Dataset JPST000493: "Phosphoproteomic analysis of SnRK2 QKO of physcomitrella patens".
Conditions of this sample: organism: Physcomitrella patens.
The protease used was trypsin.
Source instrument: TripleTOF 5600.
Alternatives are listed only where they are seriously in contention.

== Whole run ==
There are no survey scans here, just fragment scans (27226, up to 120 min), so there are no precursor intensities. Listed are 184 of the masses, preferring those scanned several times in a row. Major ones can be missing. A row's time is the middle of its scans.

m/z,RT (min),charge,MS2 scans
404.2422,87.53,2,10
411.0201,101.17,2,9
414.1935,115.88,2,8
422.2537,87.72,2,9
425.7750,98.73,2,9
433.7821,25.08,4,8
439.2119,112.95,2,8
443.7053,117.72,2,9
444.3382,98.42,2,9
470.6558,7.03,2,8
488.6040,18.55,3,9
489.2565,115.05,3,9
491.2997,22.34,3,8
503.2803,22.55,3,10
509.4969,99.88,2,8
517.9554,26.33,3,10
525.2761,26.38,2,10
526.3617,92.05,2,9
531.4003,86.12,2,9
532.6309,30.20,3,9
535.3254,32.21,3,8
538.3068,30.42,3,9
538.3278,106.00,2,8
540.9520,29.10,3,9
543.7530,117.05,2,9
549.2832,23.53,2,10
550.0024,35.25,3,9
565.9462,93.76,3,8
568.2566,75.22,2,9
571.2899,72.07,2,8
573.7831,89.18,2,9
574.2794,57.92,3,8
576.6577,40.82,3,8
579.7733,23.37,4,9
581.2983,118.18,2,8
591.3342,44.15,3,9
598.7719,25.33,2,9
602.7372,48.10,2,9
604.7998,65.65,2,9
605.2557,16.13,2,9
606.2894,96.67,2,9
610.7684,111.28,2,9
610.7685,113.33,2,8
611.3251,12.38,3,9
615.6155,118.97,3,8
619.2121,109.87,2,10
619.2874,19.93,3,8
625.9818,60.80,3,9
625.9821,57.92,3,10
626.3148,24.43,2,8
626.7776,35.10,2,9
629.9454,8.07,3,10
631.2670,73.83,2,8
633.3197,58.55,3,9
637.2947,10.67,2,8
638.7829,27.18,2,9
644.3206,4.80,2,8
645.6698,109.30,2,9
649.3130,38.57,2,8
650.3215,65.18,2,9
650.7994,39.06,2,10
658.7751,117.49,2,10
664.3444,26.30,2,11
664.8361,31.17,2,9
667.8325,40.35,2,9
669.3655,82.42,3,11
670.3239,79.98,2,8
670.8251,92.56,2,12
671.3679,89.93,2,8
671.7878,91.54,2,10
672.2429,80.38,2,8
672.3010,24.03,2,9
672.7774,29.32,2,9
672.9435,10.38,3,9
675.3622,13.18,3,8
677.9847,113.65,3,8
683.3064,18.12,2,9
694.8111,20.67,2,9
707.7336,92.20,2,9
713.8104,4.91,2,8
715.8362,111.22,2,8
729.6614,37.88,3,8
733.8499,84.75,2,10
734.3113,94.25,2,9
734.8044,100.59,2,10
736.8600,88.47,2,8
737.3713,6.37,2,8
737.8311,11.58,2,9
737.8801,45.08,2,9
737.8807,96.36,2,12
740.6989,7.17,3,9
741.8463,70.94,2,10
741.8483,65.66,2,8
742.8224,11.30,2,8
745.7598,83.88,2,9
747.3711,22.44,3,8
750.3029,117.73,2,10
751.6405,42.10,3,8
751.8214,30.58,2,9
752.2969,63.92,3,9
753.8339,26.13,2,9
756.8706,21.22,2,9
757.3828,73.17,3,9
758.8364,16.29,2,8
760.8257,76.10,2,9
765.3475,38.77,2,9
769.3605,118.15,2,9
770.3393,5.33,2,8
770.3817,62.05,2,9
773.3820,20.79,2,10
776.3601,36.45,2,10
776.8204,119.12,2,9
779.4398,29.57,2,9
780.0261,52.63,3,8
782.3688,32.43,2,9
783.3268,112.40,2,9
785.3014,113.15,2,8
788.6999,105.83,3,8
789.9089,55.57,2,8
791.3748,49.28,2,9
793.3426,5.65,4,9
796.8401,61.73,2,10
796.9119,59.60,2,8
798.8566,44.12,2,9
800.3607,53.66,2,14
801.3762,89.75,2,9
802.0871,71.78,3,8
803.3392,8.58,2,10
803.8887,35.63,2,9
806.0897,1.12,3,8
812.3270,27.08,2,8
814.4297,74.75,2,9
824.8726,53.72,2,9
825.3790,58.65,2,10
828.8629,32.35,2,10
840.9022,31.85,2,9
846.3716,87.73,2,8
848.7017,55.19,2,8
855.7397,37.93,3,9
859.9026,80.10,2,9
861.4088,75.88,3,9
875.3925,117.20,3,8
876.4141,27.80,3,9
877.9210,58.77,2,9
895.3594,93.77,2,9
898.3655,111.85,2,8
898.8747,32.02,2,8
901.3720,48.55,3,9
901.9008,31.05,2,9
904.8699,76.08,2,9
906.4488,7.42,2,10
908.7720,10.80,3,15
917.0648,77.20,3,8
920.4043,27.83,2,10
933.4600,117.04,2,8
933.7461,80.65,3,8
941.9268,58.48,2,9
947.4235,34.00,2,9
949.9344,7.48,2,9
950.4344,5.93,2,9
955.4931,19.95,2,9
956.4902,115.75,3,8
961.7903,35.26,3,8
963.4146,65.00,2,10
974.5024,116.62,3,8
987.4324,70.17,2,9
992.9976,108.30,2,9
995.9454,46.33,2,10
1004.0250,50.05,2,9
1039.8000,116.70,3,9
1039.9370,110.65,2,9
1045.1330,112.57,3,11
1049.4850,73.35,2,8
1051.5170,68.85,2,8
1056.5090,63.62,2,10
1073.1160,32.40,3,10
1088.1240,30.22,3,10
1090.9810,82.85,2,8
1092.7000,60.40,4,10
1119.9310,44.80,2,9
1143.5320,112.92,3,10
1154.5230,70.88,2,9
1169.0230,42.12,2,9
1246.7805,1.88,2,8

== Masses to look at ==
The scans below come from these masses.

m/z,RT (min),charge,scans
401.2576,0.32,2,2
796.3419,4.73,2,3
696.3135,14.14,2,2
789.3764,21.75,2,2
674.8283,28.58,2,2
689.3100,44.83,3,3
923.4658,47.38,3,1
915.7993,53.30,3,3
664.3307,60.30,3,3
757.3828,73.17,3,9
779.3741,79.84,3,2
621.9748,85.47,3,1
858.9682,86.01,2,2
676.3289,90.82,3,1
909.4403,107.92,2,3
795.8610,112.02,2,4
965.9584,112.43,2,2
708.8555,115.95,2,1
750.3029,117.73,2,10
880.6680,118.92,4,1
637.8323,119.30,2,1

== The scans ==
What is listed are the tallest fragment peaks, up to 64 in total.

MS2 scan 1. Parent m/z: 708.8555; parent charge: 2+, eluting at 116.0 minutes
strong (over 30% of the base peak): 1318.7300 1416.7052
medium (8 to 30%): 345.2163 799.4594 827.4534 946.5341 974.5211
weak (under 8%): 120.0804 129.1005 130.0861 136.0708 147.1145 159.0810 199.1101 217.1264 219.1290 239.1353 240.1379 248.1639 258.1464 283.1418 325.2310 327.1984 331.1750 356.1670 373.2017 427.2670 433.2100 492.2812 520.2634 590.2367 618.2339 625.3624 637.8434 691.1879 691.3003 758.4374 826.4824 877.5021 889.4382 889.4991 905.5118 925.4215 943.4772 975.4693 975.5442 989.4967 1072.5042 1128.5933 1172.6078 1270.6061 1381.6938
Marked peaks: y1 = 147.1145 | y2 = 248.1639 | y3 = 345.2163 | y4 = 492.2812 | y7 = 799.4594 | y8 = 946.5341 | y10(2+) = 625.3624 | b4 = 618.2339 | b7 = 925.4215 | b8 = 1072.5042 | b10 = 1270.6061 | y1-NH3 = 130.0861 | y3-H2O = 327.1984 | b3-H3PO4 = 373.2017 | b4-H3PO4 = 520.2634 | b7-H3PO4 = 827.4534 | b8-H3PO4 = 974.5211 | b10-H3PO4 = 1172.6078 | p = 1416.7052 | imm(F) = 120.0804
Potential peptides:
- S[+79.9663]FRFPPLFPTK (0.99)

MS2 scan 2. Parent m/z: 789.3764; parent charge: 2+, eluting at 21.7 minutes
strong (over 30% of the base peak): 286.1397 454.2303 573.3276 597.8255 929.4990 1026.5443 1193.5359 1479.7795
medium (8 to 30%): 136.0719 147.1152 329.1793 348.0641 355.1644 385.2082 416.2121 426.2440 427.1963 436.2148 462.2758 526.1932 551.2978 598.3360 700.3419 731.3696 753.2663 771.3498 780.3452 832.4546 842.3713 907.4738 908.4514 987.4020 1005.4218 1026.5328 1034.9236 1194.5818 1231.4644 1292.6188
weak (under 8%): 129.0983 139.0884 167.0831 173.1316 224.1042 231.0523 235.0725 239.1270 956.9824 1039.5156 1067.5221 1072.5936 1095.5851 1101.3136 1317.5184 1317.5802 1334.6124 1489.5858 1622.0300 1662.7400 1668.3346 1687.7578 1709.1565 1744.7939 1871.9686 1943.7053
Marked peaks: y1 = 147.1152 | y5 = 573.3276 | y8 = 832.4546 | y9 = 929.4990 | y10 = 1026.5443 | y11 = 1193.5359 | y12 = 1292.6188 | b3 = 286.1397 | b4 = 385.2082 | b10 = 1005.4218 | y11-H3PO4 = 1095.5851 | y12-H3PO4(2+) = 597.8255 | b5-H3PO4 = 454.2303 | b10-H2O = 987.4020
Potential peptides:
- DGIVS[+79.9663]PPTSAPISEK (0.99)

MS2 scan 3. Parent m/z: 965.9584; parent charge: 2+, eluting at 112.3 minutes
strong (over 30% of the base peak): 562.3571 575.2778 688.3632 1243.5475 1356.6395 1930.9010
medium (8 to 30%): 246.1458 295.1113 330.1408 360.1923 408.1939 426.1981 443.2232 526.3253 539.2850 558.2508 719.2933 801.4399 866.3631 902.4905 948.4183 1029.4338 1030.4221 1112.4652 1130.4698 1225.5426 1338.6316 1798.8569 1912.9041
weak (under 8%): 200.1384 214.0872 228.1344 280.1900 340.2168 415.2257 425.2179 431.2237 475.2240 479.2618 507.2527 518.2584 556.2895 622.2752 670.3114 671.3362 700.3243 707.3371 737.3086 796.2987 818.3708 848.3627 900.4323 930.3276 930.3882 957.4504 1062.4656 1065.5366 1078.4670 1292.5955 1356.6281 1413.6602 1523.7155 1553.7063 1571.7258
Marked peaks: y2 = 246.1458 | y3 = 360.1923 | y4 = 431.2237 | y5 = 518.2584 | y6 = 575.2778 | y7 = 688.3632 | y8 = 801.4399 | y9 = 902.4905 | y10 = 1065.5366 | y14 = 1523.7155 | b2 = 295.1113 | b3 = 408.1939 | b6 = 737.3086 | b7 = 866.3631 | b8 = 1029.4338 | b9 = 1130.4698 | b10 = 1243.5475 | b11 = 1356.6395 | b12 = 1413.6602 | b14 = 1571.7258 | b16 = 1798.8569 | y2-H2O = 228.1344 | y6-NH3 = 558.2508 | y7-NH3 = 671.3362 | y12-NH3 = 1292.5955 | b6-H2O = 719.2933 | b7-H2O = 848.3627 | b9-H2O = 1112.4652 | b10-H2O = 1225.5426 | b11-H2O = 1338.6316 | b14-H2O = 1553.7063 | p-NH3(2+) = 957.4504 | p = 1930.9010 | GSAN internal = 330.1408 | M[+15.9949]IVD internal = 475.2240
Potential peptides:
- FM[+15.9949]IVDDEYTIIGSANIN (0.99)

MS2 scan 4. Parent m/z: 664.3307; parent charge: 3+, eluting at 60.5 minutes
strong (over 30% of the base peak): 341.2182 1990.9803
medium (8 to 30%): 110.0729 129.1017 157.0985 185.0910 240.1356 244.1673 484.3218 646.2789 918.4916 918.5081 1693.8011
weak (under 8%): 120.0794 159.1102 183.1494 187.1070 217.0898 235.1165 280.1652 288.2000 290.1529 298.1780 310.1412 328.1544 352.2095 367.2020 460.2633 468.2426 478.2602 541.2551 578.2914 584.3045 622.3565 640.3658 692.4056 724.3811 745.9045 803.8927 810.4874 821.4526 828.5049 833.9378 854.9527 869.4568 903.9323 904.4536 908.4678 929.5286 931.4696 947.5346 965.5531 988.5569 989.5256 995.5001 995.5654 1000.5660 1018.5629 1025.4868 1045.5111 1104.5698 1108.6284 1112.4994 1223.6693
Marked peaks: y2 = 288.2000 | y4 = 484.3218 | y8 = 908.4678 | y9 = 1045.5111 | y15(2+) = 803.8927 | y16 = 1693.8011 | y17(2+) = 903.9323 | b2 = 185.0910 | b3 = 298.1780 | y6-H3PO4 = 640.3658 | y8-H3PO4 = 810.4874 | y9-H3PO4 = 947.5346 | y10-H3PO4 = 1018.5629 | y17-H3PO4(2+) = 854.9527 | b3-H2O = 280.1652 | b4-H2O = 367.2020 | b5-H2O = 468.2426 | a2 = 157.0985 | imm(H) = 110.0729 | imm(F) = 120.0794
Potential peptides:
- SPLSTGGQFAHGLSS[+79.9663]PVLR (0.75)
- SPLSTGGQFAHGLS[+79.9663]SPVLR (0.20)
The fragments leave the site open.

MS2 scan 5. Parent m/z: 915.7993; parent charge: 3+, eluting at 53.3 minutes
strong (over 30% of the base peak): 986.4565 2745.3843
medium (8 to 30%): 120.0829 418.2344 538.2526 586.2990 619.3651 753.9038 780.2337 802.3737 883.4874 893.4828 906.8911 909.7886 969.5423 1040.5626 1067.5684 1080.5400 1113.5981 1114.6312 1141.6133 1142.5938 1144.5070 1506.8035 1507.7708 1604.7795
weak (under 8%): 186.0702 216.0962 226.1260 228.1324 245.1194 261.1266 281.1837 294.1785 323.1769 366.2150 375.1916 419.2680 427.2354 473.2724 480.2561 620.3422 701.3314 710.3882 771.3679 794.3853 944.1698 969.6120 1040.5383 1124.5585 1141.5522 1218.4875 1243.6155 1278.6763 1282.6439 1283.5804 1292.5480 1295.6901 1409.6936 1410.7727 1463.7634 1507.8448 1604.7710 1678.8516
Marked peaks: y3 = 366.2150 | y5 = 619.3651 | y11 = 1282.6439 | y13 = 1507.7708 | y14 = 1604.7795 | y19(2+) = 1080.5400 | b6 = 586.2990 | b9 = 893.4828 | b10 = 1040.5626 | b11 = 1141.6133 | b14 = 1463.7634 | b16 = 1678.8516 | y14-H3PO4 = 1506.8035 | y14-H3PO4(2+) = 753.9038 | y14-NH3(2+) = 794.3853 | y21-H2O(2+) = 1142.5938 | b11-NH3 = 1124.5585 | p-H2O(3+) = 909.7886 | p = 2745.3843 | imm(F) = 120.0829
Potential peptides:
- RTGEAAPPIFTPPQSQPLAS[+79.9663]PRPLH (0.90)

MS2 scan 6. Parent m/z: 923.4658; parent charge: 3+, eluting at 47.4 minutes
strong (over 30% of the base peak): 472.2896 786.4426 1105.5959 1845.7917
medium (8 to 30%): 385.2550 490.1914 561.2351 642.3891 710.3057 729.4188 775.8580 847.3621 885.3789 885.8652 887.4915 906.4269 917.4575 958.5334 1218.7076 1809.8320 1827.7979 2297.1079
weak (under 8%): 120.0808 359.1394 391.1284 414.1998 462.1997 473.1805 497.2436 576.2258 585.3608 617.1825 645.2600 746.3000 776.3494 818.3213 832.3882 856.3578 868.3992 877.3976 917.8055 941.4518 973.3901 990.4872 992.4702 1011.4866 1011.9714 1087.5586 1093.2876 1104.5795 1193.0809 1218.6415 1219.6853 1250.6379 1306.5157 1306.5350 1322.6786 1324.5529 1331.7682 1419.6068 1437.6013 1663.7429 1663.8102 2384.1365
Marked peaks: y3 = 385.2550 | y4 = 472.2896 | y5 = 585.3608 | y6 = 642.3891 | y7 = 729.4188 | y8 = 786.4426 | y9 = 887.4915 | y10 = 958.5334 | y11 = 1105.5959 | y12 = 1218.7076 | y13 = 1331.7682 | y21(2+) = 1104.5795 | b3 = 391.1284 | b4 = 490.1914 | b5 = 561.2351 | b9 = 973.3901 | b12 = 1324.5529 | b13 = 1437.6013 | b15 = 1663.8102 | b22 = 2297.1079 | b23 = 2384.1365 | b12-H2O = 1306.5350 | b13-H2O = 1419.6068 | a4 = 462.1997 | p-H2O(3+) = 917.4575 | p-NH3(3+) = 917.8055 | DQVA internal = 414.1998 | PAEDY internal = 576.2258 | imm(F) = 120.0808
Potential peptides:
- M[+15.9949]DQVAPAEDYSTILLFATGSGISPIR (0.99)

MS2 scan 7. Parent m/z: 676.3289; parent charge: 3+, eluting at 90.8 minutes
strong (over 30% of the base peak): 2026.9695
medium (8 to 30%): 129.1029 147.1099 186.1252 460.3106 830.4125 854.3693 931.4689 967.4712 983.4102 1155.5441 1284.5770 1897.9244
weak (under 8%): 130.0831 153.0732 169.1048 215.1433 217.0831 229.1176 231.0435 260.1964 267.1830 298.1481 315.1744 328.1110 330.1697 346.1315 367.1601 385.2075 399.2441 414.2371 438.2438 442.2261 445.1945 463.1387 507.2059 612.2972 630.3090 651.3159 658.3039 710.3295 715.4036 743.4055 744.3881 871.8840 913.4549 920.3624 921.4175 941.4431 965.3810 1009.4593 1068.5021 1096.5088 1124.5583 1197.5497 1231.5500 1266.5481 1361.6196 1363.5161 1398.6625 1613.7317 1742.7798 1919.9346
Marked peaks: y1 = 147.1099 | y2 = 260.1964 | y4 = 460.3106 | y6 = 983.4102 | y7 = 1096.5088 | y8 = 1197.5497 | y9 = 1284.5770 | y12 = 1613.7317 | y13 = 1742.7798 | y13(2+) = 871.8840 | y14(2+) = 921.4175 | b2 = 186.1252 | b4 = 414.2371 | b6 = 630.3090 | b7 = 743.4055 | b8 = 830.4125 | b9 = 931.4689 | y1-H2O = 129.1029 | y9-H2O = 1266.5481 | b3-H2O = 267.1830 | b6-H2O = 612.2972 | b9-H2O = 913.4549 | p = 2026.9695 | VESE internal = 445.1945
Potential peptides:
- GKVESELSTIC[+305.0682]DSILK (0.90)

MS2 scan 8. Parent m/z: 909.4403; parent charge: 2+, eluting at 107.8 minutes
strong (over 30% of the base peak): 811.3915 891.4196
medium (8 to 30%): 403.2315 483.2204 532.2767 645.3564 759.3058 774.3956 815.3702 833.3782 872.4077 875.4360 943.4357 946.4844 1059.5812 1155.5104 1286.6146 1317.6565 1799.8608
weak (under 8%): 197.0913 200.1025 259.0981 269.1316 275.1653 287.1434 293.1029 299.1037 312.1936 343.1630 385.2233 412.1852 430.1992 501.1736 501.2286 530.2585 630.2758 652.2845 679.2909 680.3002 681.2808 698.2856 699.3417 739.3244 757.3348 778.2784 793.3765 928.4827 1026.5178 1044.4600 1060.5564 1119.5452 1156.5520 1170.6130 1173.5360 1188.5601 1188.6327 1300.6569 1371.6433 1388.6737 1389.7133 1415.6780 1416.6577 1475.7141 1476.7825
Marked peaks: y3 = 403.2315 | y4 = 532.2767 | y5 = 645.3564 | y6 = 774.3956 | y7 = 875.4360 | y8 = 946.4844 | y9 = 1059.5812 | y10 = 1188.6327 | y11 = 1317.6565 | y12 = 1388.6737 | y13 = 1475.7141 | b3 = 343.1630 | b4 = 430.1992 | b5 = 501.2286 | b6 = 630.2758 | b7 = 759.3058 | b8 = 872.4077 | b9 = 943.4357 | b11 = 1173.5360 | b12 = 1286.6146 | b13 = 1415.6780 | y3-H2O = 385.2233 | y8-H2O = 928.4827 | y10-H2O = 1170.6130 | y12-NH3 = 1371.6433 | y14-H2O(2+) = 793.3765 | b2-H2O = 197.0913 | b4-H2O = 412.1852 | b5-H2O = 483.2204 | b11-H2O = 1155.5104 | AQ internal = 200.1025
Potential peptides:
- [+42.0106]-TAQSAEELATELEQQK (0.99)

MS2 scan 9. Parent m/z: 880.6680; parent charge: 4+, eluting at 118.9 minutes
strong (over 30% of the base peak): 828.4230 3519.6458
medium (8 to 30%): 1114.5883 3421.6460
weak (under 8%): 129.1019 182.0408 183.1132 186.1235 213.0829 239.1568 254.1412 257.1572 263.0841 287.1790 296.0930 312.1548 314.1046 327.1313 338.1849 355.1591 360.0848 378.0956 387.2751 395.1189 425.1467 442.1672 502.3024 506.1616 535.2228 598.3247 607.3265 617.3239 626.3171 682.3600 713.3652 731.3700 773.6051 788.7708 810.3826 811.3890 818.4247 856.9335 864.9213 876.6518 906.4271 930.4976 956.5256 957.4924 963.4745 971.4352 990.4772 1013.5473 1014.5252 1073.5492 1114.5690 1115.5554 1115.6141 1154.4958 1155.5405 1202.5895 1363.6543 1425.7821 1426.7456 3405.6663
Marked peaks: y3 = 387.2751 | y4 = 502.3024 | y5 = 617.3239 | y6 = 731.3700 | y7 = 828.4230 | y8 = 956.5256 | y9 = 1013.5473 | y10 = 1114.5883 | y11(2+) = 607.3265 | y13(2+) = 713.3652 | y16(2+) = 864.9213 | b3 = 378.0956 | b4 = 506.1616 | y2-NH3 = 257.1572 | y7-NH3 = 811.3890 | y11-H2O(2+) = 598.3247 | b3-H2O = 360.0848 | p = 3519.6458 | PDV internal = 312.1548 | PND internal = 327.1313
Potential peptides:
- DM[+15.9949]DQKPLGS[+79.9663]PKRENVDSTPDVTGKPNDDLVR (0.80)

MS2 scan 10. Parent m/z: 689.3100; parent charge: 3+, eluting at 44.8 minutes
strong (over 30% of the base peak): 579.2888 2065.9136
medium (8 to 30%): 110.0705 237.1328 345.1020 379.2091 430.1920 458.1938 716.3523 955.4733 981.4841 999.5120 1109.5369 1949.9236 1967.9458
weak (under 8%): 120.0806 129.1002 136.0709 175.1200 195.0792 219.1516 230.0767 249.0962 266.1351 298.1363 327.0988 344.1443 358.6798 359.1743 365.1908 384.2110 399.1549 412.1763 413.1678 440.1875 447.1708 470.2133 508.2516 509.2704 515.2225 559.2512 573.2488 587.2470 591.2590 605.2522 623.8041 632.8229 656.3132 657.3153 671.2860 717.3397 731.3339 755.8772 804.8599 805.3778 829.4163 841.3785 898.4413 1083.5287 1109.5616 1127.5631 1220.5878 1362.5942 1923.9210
Marked peaks: y1 = 175.1200 | y3 = 379.2091 | y4 = 508.2516 | y5 = 579.2888 | y6 = 716.3523 | y6(2+) = 358.6798 | y7 = 829.4163 | y11 = 1362.5942 | y12(2+) = 731.3339 | y13(2+) = 804.8599 | b3 = 230.0767 | b4 = 345.1020 | b5 = 458.1938 | b6 = 605.2522 | b8 = 841.3785 | y8-H3PO4 = 898.4413 | y9-H3PO4 = 999.5120 | y10-H3PO4 = 1127.5631 | y11-H3PO4(2+) = 632.8229 | y13-H3PO4(2+) = 755.8772 | b4-H2O = 327.0988 | b6-H2O = 587.2470 | a5 = 430.1920 | p = 2065.9136 | DDL internal = 344.1443 | VHQ internal = 365.1908 | imm(H) = 110.0705 | imm(F) = 120.0806
Potential peptides:
- GGDDLFVHQTS[+79.9663]IHAEGFR (0.75)
- GGDDLFVHQT[+79.9663]SIHAEGFR (0.25)
The fragments leave the site open.

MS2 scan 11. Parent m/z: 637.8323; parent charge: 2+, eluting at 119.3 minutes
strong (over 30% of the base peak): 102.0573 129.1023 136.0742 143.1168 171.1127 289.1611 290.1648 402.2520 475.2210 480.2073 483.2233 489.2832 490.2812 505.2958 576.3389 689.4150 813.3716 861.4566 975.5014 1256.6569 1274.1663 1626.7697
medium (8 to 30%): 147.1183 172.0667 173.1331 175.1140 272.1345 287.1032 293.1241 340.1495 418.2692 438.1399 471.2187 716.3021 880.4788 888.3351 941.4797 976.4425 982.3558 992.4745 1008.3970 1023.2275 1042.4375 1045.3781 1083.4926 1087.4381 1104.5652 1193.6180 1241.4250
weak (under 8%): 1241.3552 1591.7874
Marked peaks: y4 = 418.2692 | y5 = 505.2958 | y6 = 576.3389 | y7 = 689.4150 | y9 = 861.4566 | y10 = 975.5014 | y11 = 1104.5652 | b2 = 171.1127 | b5 = 471.2187 | y1-H2O = 129.1023 | a2 = 143.1168
Potential peptides:
- GLENGDIASSAIK (0.99)

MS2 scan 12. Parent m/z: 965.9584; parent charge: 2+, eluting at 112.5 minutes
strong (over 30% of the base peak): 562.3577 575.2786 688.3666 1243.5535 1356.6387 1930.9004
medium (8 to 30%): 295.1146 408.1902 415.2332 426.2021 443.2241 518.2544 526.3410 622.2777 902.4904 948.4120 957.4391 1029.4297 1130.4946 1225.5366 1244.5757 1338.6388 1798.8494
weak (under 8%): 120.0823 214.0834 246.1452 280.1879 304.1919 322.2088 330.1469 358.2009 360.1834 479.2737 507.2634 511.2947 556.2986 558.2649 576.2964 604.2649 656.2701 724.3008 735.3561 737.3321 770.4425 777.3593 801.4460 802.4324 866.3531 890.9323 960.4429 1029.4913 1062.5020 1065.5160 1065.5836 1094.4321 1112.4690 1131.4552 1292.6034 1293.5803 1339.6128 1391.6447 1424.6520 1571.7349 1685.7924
Same precursor as scan 3 and at about the same time. Shared peaks include that scan's b16, y2, y3, y5, y6, y7, y8 and y9.
Marked peaks: y2 = 246.1452 | y3 = 360.1834 | y5 = 518.2544 | y6 = 575.2786 | y7 = 688.3666 | y8 = 801.4460 | y9 = 902.4904 | y13 = 1424.6520 | b2 = 295.1146 | b3 = 408.1902 | b4 = 507.2634 | b6 = 737.3321 | b7 = 866.3531 | b8 = 1029.4297 | b10 = 1243.5535 | b11 = 1356.6387 | b14 = 1571.7349 | b15 = 1685.7924 | b16 = 1798.8494 | y12-NH3 = 1292.6034 | b9-H2O = 1112.4690 | b10-H2O = 1225.5366 | b11-H2O = 1338.6388 | p-NH3(2+) = 957.4391 | p = 1930.9004 | imm(F) = 120.0823
Potential peptides:
- FM[+15.9949]IVDDEYTIIGSANIN (0.99)

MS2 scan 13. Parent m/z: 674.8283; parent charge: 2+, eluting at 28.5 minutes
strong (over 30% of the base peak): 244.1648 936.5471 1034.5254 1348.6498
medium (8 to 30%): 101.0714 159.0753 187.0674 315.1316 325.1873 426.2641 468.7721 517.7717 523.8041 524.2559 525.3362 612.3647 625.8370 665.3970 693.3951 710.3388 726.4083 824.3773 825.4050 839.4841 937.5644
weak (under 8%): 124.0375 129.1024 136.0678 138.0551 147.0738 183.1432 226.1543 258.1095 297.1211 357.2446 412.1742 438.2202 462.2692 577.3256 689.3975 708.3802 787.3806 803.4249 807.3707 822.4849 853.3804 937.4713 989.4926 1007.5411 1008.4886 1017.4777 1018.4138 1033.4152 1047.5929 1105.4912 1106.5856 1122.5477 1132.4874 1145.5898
Marked peaks: y2 = 244.1648 | y3 = 357.2446 | y4 = 524.2559 | y6 = 710.3388 | y7 = 824.3773 | y8 = 937.4713 | y9 = 1034.5254 | y9(2+) = 517.7717 | b3 = 315.1316 | b8 = 825.4050 | b10 = 1105.4912 | y1-H2O = 129.1024 | y2-H2O = 226.1543 | y4-H3PO4 = 426.2641 | y5-H3PO4 = 525.3362 | y6-H3PO4 = 612.3647 | y7-H3PO4 = 726.4083 | y7-NH3 = 807.3707 | y8-H3PO4 = 839.4841 | y9-H3PO4 = 936.5471 | y9-H3PO4(2+) = 468.7721 | b3-H2O = 297.1211 | a2 = 159.0753 | p-H3PO4(2+) = 625.8370 | p = 1348.6498 | EQ internal = 258.1095 | PLN internal = 325.1873 | imm(Q) = 101.0714
Potential peptides:
- GEQPLNSVS[+79.9663]LPK (0.99)

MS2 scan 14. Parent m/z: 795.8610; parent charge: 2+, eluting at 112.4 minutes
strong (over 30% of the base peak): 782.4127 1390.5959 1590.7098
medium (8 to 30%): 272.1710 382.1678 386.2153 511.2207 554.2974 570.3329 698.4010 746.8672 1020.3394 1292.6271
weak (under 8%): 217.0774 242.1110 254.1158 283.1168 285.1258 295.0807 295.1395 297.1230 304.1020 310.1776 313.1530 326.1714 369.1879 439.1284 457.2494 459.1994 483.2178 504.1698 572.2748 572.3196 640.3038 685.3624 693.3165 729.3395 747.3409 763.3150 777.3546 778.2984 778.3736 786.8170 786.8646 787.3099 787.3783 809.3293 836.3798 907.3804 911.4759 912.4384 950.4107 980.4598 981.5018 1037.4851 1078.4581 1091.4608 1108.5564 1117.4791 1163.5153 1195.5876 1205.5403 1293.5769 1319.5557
Marked peaks: y2 = 272.1710 | y3 = 386.2153 | y4 = 457.2494 | y5 = 570.3329 | y6 = 685.3624 | y7 = 782.4127 | y9 = 1078.4581 | y12 = 1390.5959 | b12 = 1319.5557 | y3-NH3 = 369.1879 | y10-H3PO4 = 1108.5564 | y11-H3PO4 = 1195.5876 | y12-H3PO4 = 1292.6271 | p-H3PO4(2+) = 746.8672 | p-H2O(2+) = 786.8646 | p = 1590.7098 | PSQ-H2O internal = 295.1395 | PSQ internal = 313.1530 | PDL internal = 326.1714
Potential peptides:
- LSPSQS[+79.9663]EPDLANPR (0.98)

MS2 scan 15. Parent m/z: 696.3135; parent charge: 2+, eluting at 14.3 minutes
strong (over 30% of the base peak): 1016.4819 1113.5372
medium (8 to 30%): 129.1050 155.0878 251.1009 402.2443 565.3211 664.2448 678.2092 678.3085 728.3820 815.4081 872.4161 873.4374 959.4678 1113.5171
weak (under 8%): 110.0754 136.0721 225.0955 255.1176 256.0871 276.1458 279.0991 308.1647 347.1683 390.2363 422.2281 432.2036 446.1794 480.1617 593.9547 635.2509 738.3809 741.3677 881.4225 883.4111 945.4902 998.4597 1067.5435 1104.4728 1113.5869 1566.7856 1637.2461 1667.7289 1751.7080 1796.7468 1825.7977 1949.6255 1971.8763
Marked peaks: y3 = 402.2443 | y5 = 728.3820 | y6 = 815.4081 | y7 = 872.4161 | y8 = 959.4678 | y9 = 1016.4819 | y10 = 1113.5372 | b2 = 279.0991 | b7 = 664.2448 | y9-H2O = 998.4597 | a2 = 251.1009
Potential peptides:
- DYPGSGSYYLNR (0.99)

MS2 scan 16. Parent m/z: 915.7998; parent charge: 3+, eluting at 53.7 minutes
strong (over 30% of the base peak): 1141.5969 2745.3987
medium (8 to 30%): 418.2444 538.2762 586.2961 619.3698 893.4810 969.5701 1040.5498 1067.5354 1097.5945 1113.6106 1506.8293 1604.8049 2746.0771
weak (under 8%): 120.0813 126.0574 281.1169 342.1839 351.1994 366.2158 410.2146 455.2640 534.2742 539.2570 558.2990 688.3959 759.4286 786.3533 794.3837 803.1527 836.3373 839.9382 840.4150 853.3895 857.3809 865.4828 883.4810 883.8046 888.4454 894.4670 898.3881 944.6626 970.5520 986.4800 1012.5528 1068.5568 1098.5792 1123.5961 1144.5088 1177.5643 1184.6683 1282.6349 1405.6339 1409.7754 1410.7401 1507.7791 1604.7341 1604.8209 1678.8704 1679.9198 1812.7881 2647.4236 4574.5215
Same precursor as scan 5 and at about the same time. Shared peaks include scan 5's b9, b10, b11, b16, y3, y5, y11 and y14.
Marked peaks: y3 = 366.2158 | y5 = 619.3698 | y6 = 786.3533 | y9 = 1067.5354 | y9(2+) = 534.2742 | y11 = 1282.6349 | y14 = 1604.8049 | b6 = 586.2961 | b7(2+) = 342.1839 | b9 = 893.4810 | b10 = 1040.5498 | b11 = 1141.5969 | b16 = 1678.8704 | b16(2+) = 839.9382 | b17(2+) = 888.4454 | y6-H3PO4 = 688.3959 | y7-H3PO4 = 759.4286 | y9-H3PO4 = 969.5701 | y10-H2O = 1177.5643 | y11-H3PO4 = 1184.6683 | y13-H3PO4 = 1409.7754 | y14-H3PO4 = 1506.8293 | y14-NH3(2+) = 794.3837 | b11-H2O = 1123.5961 | a6 = 558.2990 | a11 = 1113.6106 | p = 2745.3987 | PPIF internal = 455.2640 | imm(F) = 120.0813
Potential peptides:
- RTGEAAPPIFTPPQSQPLAS[+79.9663]PRPLH (0.99)

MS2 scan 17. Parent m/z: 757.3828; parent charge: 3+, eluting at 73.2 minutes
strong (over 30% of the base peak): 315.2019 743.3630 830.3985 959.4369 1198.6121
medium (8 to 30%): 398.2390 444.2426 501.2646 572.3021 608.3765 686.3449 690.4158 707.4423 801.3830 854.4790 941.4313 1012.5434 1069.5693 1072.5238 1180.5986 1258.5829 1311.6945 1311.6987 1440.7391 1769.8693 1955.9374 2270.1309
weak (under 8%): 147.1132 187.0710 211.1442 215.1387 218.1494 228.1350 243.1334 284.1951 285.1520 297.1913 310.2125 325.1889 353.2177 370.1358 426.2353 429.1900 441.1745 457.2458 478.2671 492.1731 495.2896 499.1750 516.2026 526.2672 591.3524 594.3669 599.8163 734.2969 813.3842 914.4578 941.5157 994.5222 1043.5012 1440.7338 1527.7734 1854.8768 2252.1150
Marked peaks: y1 = 147.1132 | y2 = 218.1494 | y3 = 315.2019 | y4 = 444.2426 | y5 = 501.2646 | y6 = 572.3021 | y7 = 686.3449 | y8 = 743.3630 | y9 = 830.3985 | y10 = 959.4369 | y11 = 1072.5238 | y13 = 1258.5829 | b3 = 284.1951 | b4 = 398.2390 | b5 = 495.2896 | b6 = 608.3765 | b7 = 707.4423 | b8 = 854.4790 | b9 = 941.5157 | b10 = 1012.5434 | b11 = 1069.5693 | b12 = 1198.6121 | b13 = 1311.6987 | b14 = 1440.7391 | b15 = 1527.7734 | b18 = 1769.8693 | b20 = 1955.9374 | y3-H2O = 297.1913 | y4-H2O = 426.2353 | y10-H2O = 941.4313 | y19-H2O = 1854.8768 | b5-NH3 = 478.2671 | b6-NH3 = 591.3524 | b7-NH3 = 690.4158 | b12-H2O = 1180.5986 | p = 2270.1309 | GE internal = 187.0710 | PI internal = 211.1442 | EL-CO internal = 215.1387 | IN internal = 228.1350 | EL internal = 243.1334 | PIV internal = 310.2125 | INP internal = 325.1889 | PIVM[+15.9949] internal = 457.2458
Potential peptides:
- LGINPIVM[+15.9949]SAGELESGNAGEPAK (0.99)

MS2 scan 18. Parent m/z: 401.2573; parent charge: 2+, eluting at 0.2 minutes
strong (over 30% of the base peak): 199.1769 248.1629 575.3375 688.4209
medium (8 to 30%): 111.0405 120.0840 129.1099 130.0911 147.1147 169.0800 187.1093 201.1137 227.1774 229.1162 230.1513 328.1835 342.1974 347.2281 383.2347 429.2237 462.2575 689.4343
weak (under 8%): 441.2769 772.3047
Marked peaks: y1 = 147.1147 | y2 = 248.1629 | y3 = 347.2281 | y4 = 462.2575 | y5 = 575.3375 | y6 = 688.4209 | b2 = 227.1774 | y2-H2O = 230.1513 | a2 = 199.1769
Potential peptides:
- ILIDVTK (0.99)

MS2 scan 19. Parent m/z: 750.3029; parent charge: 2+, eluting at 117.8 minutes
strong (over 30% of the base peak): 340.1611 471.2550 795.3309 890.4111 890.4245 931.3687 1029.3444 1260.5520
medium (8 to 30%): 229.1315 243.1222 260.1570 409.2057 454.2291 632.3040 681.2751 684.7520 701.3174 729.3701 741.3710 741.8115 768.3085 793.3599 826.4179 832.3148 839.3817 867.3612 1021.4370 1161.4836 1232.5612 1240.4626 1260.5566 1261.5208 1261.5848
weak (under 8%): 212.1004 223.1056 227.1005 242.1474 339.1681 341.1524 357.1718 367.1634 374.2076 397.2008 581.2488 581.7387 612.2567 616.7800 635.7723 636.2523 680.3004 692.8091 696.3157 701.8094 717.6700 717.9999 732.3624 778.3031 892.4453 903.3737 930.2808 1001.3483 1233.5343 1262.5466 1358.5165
Marked peaks: y2 = 260.1570 | y3 = 374.2076 | y4 = 471.2550 | b7 = 930.2808 | b8 = 1029.3444 | b10 = 1240.4626 | b11(2+) = 684.7520 | y2-H2O = 242.1474 | y3-NH3 = 357.1718 | y4-NH3 = 454.2291 | b7-H3PO4 = 832.3148 | b8-H3PO4 = 931.3687 | b11-H3PO4(2+) = 635.7723 | a2 = 223.1056 | a8 = 1001.3483 | p-H3PO4(2+) = 701.3174 | PNQ internal = 340.1611
Potential peptides:
- SYS[+79.9663]NM[+15.9949]HNVPNQL (0.45)
- S[+79.9663]YSNM[+15.9949]HNVPNQL (0.25)
The fragments leave the site open.

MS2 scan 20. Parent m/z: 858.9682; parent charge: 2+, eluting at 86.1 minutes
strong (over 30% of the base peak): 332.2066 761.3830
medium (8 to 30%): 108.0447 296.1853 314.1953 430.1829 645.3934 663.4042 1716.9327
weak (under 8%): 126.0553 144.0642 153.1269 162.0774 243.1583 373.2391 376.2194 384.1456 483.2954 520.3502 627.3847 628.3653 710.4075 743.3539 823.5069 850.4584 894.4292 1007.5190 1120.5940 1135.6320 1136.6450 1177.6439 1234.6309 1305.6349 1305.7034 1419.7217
Marked peaks: y4 = 376.2194 | y8 = 894.4292 | y9 = 1007.5190 | y10 = 1120.5940 | y11 = 1177.6439 | y12 = 1234.6309 | y13 = 1305.7034 | y14 = 1419.7217 | b5 = 483.2954 | b8 = 710.4075 | b9 = 823.5069 | p-NH3(2+) = 850.4584 | p = 1716.9327
Potential peptides:
- ALINAGGIIEQNFTAGK (0.90)

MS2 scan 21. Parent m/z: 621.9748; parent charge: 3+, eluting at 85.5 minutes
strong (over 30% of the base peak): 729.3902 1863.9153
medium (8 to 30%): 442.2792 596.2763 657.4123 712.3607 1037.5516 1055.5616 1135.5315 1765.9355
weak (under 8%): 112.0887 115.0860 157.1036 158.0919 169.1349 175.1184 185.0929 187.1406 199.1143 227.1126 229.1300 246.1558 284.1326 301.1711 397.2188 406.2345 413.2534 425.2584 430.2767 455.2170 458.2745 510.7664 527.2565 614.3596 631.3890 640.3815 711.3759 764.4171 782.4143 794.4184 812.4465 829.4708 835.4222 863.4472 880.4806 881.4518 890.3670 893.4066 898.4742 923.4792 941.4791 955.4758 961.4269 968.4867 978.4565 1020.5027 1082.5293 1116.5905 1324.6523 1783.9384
Marked peaks: y1 = 175.1184 | y2 = 246.1558 | y4 = 442.2792 | y8(2+) = 455.2170 | y10 = 1135.5315 | b4 = 458.2745 | b6 = 614.3596 | b7 = 729.3902 | b9 = 955.4758 | y1-NH3 = 158.0919 | y2-NH3 = 229.1300 | y4-NH3 = 425.2584 | y8-H3PO4(2+) = 406.2345 | y10-H3PO4 = 1037.5516 | b2-NH3 = 227.1126 | b7-H2O = 711.3759 | b7-NH3 = 712.3607 | b11-NH3 = 1082.5293 | b13-H3PO4 = 1324.6523 | a4 = 430.2767 | p = 1863.9153 | PEGSR internal = 527.2565
Potential peptides:
- RSTLVGDPEGSRS[+79.9663]PVAR (0.80)
- RSTLVGDPEGS[+79.9663]RSPVAR (0.10)
The fragments leave the site open.

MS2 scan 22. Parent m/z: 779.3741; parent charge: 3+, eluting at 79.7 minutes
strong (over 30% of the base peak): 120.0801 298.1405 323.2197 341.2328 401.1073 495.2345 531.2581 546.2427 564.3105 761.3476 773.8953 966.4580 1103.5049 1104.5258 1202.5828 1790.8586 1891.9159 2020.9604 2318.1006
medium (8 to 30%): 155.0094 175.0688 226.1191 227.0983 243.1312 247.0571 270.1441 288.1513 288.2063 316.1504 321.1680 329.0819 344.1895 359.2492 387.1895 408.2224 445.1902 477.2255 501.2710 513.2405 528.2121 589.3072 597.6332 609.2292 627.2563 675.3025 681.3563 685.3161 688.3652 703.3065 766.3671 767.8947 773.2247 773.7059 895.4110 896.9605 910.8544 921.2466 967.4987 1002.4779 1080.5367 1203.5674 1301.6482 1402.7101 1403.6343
Marked peaks: y2 = 288.2063 | y4 = 564.3105 | y6 = 766.3671 | y7 = 895.4110 | y8 = 966.4580 | y9 = 1103.5049 | y10 = 1202.5828 | y11 = 1301.6482 | y12 = 1402.7101 | y15 = 1790.8586 | y16 = 1891.9159 | y17 = 2020.9604 | b3 = 316.1504 | b4 = 445.1902 | b5 = 546.2427 | y17-NH3(2+) = 1002.4779 | b3-H2O = 298.1405 | a2 = 175.0688 | a3 = 288.1513 | p-NH3(3+) = 773.7059 | PQ internal = 226.1191 | PQYTVV internal = 688.3652 | imm(F) = 120.0801
Potential peptides:
- DSLETPQYTVVHAESDFEIR (0.99)

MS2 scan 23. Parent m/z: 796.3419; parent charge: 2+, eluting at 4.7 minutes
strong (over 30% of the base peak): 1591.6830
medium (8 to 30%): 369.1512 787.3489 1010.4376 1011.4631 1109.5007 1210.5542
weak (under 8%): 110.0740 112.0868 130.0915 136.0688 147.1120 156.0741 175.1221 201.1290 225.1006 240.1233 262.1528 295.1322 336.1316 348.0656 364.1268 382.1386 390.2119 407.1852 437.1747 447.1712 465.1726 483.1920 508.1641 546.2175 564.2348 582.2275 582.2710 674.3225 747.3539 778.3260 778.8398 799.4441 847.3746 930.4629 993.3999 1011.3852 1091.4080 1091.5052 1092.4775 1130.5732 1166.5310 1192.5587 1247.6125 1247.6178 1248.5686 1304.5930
Marked peaks: y1 = 175.1221 | y2 = 262.1528 | y3 = 390.2119 | y6 = 847.3746 | y7 = 1010.4376 | y8 = 1109.5007 | y9 = 1210.5542 | y10(2+) = 674.3225 | b3 = 382.1386 | b4 = 483.1920 | y7-NH3 = 993.3999 | y8-H2O = 1091.5052 | y8-NH3 = 1092.4775 | y9-H2O = 1192.5587 | b3-H2O = 364.1268 | b4-H2O = 465.1726 | b5-H2O = 564.2348 | p-H3PO4(2+) = 747.3539 | p-H2O(2+) = 787.3489 | p = 1591.6830 | imm(H) = 110.0740 | imm(R-NH3) = 112.0868
Potential peptides:
- EDHTVYTY[+79.9663]IQSR (0.98)

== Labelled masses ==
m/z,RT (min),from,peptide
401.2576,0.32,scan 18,ILIDVTK
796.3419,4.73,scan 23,EDHTVYTY[+79.9663]IQSR
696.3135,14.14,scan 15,DYPGSGSYYLNR
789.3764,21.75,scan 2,DGIVS[+79.9663]PPTSAPISEK
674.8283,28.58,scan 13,GEQPLNSVS[+79.9663]LPK
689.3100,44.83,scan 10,GGDDLFVHQTS[+79.9663]IHAEGFR (site uncertain)
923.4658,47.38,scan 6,M[+15.9949]DQVAPAEDYSTILLFATGSGISPIR
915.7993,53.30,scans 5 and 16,RTGEAAPPIFTPPQSQPLAS[+79.9663]PRPLH
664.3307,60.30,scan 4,SPLSTGGQFAHGLSS[+79.9663]PVLR (site uncertain)
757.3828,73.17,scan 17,LGINPIVM[+15.9949]SAGELESGNAGEPAK
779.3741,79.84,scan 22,DSLETPQYTVVHAESDFEIR
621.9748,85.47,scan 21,RSTLVGDPEGSRS[+79.9663]PVAR (site uncertain)
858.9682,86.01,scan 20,ALINAGGIIEQNFTAGK
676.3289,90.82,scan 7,GKVESELSTIC[+305.0682]DSILK
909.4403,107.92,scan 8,[+42.0106]-TAQSAEELATELEQQK
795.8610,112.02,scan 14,LSPSQS[+79.9663]EPDLANPR
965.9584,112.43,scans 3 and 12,FM[+15.9949]IVDDEYTIIGSANIN
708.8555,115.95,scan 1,S[+79.9663]FRFPPLFPTK
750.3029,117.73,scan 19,SYS[+79.9663]NM[+15.9949]HNVPNQL (only a guess)
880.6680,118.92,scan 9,DM[+15.9949]DQKPLGS[+79.9663]PKRENVDSTPDVTGKPNDDLVR (uncertain)
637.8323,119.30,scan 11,GLENGDIASSAIK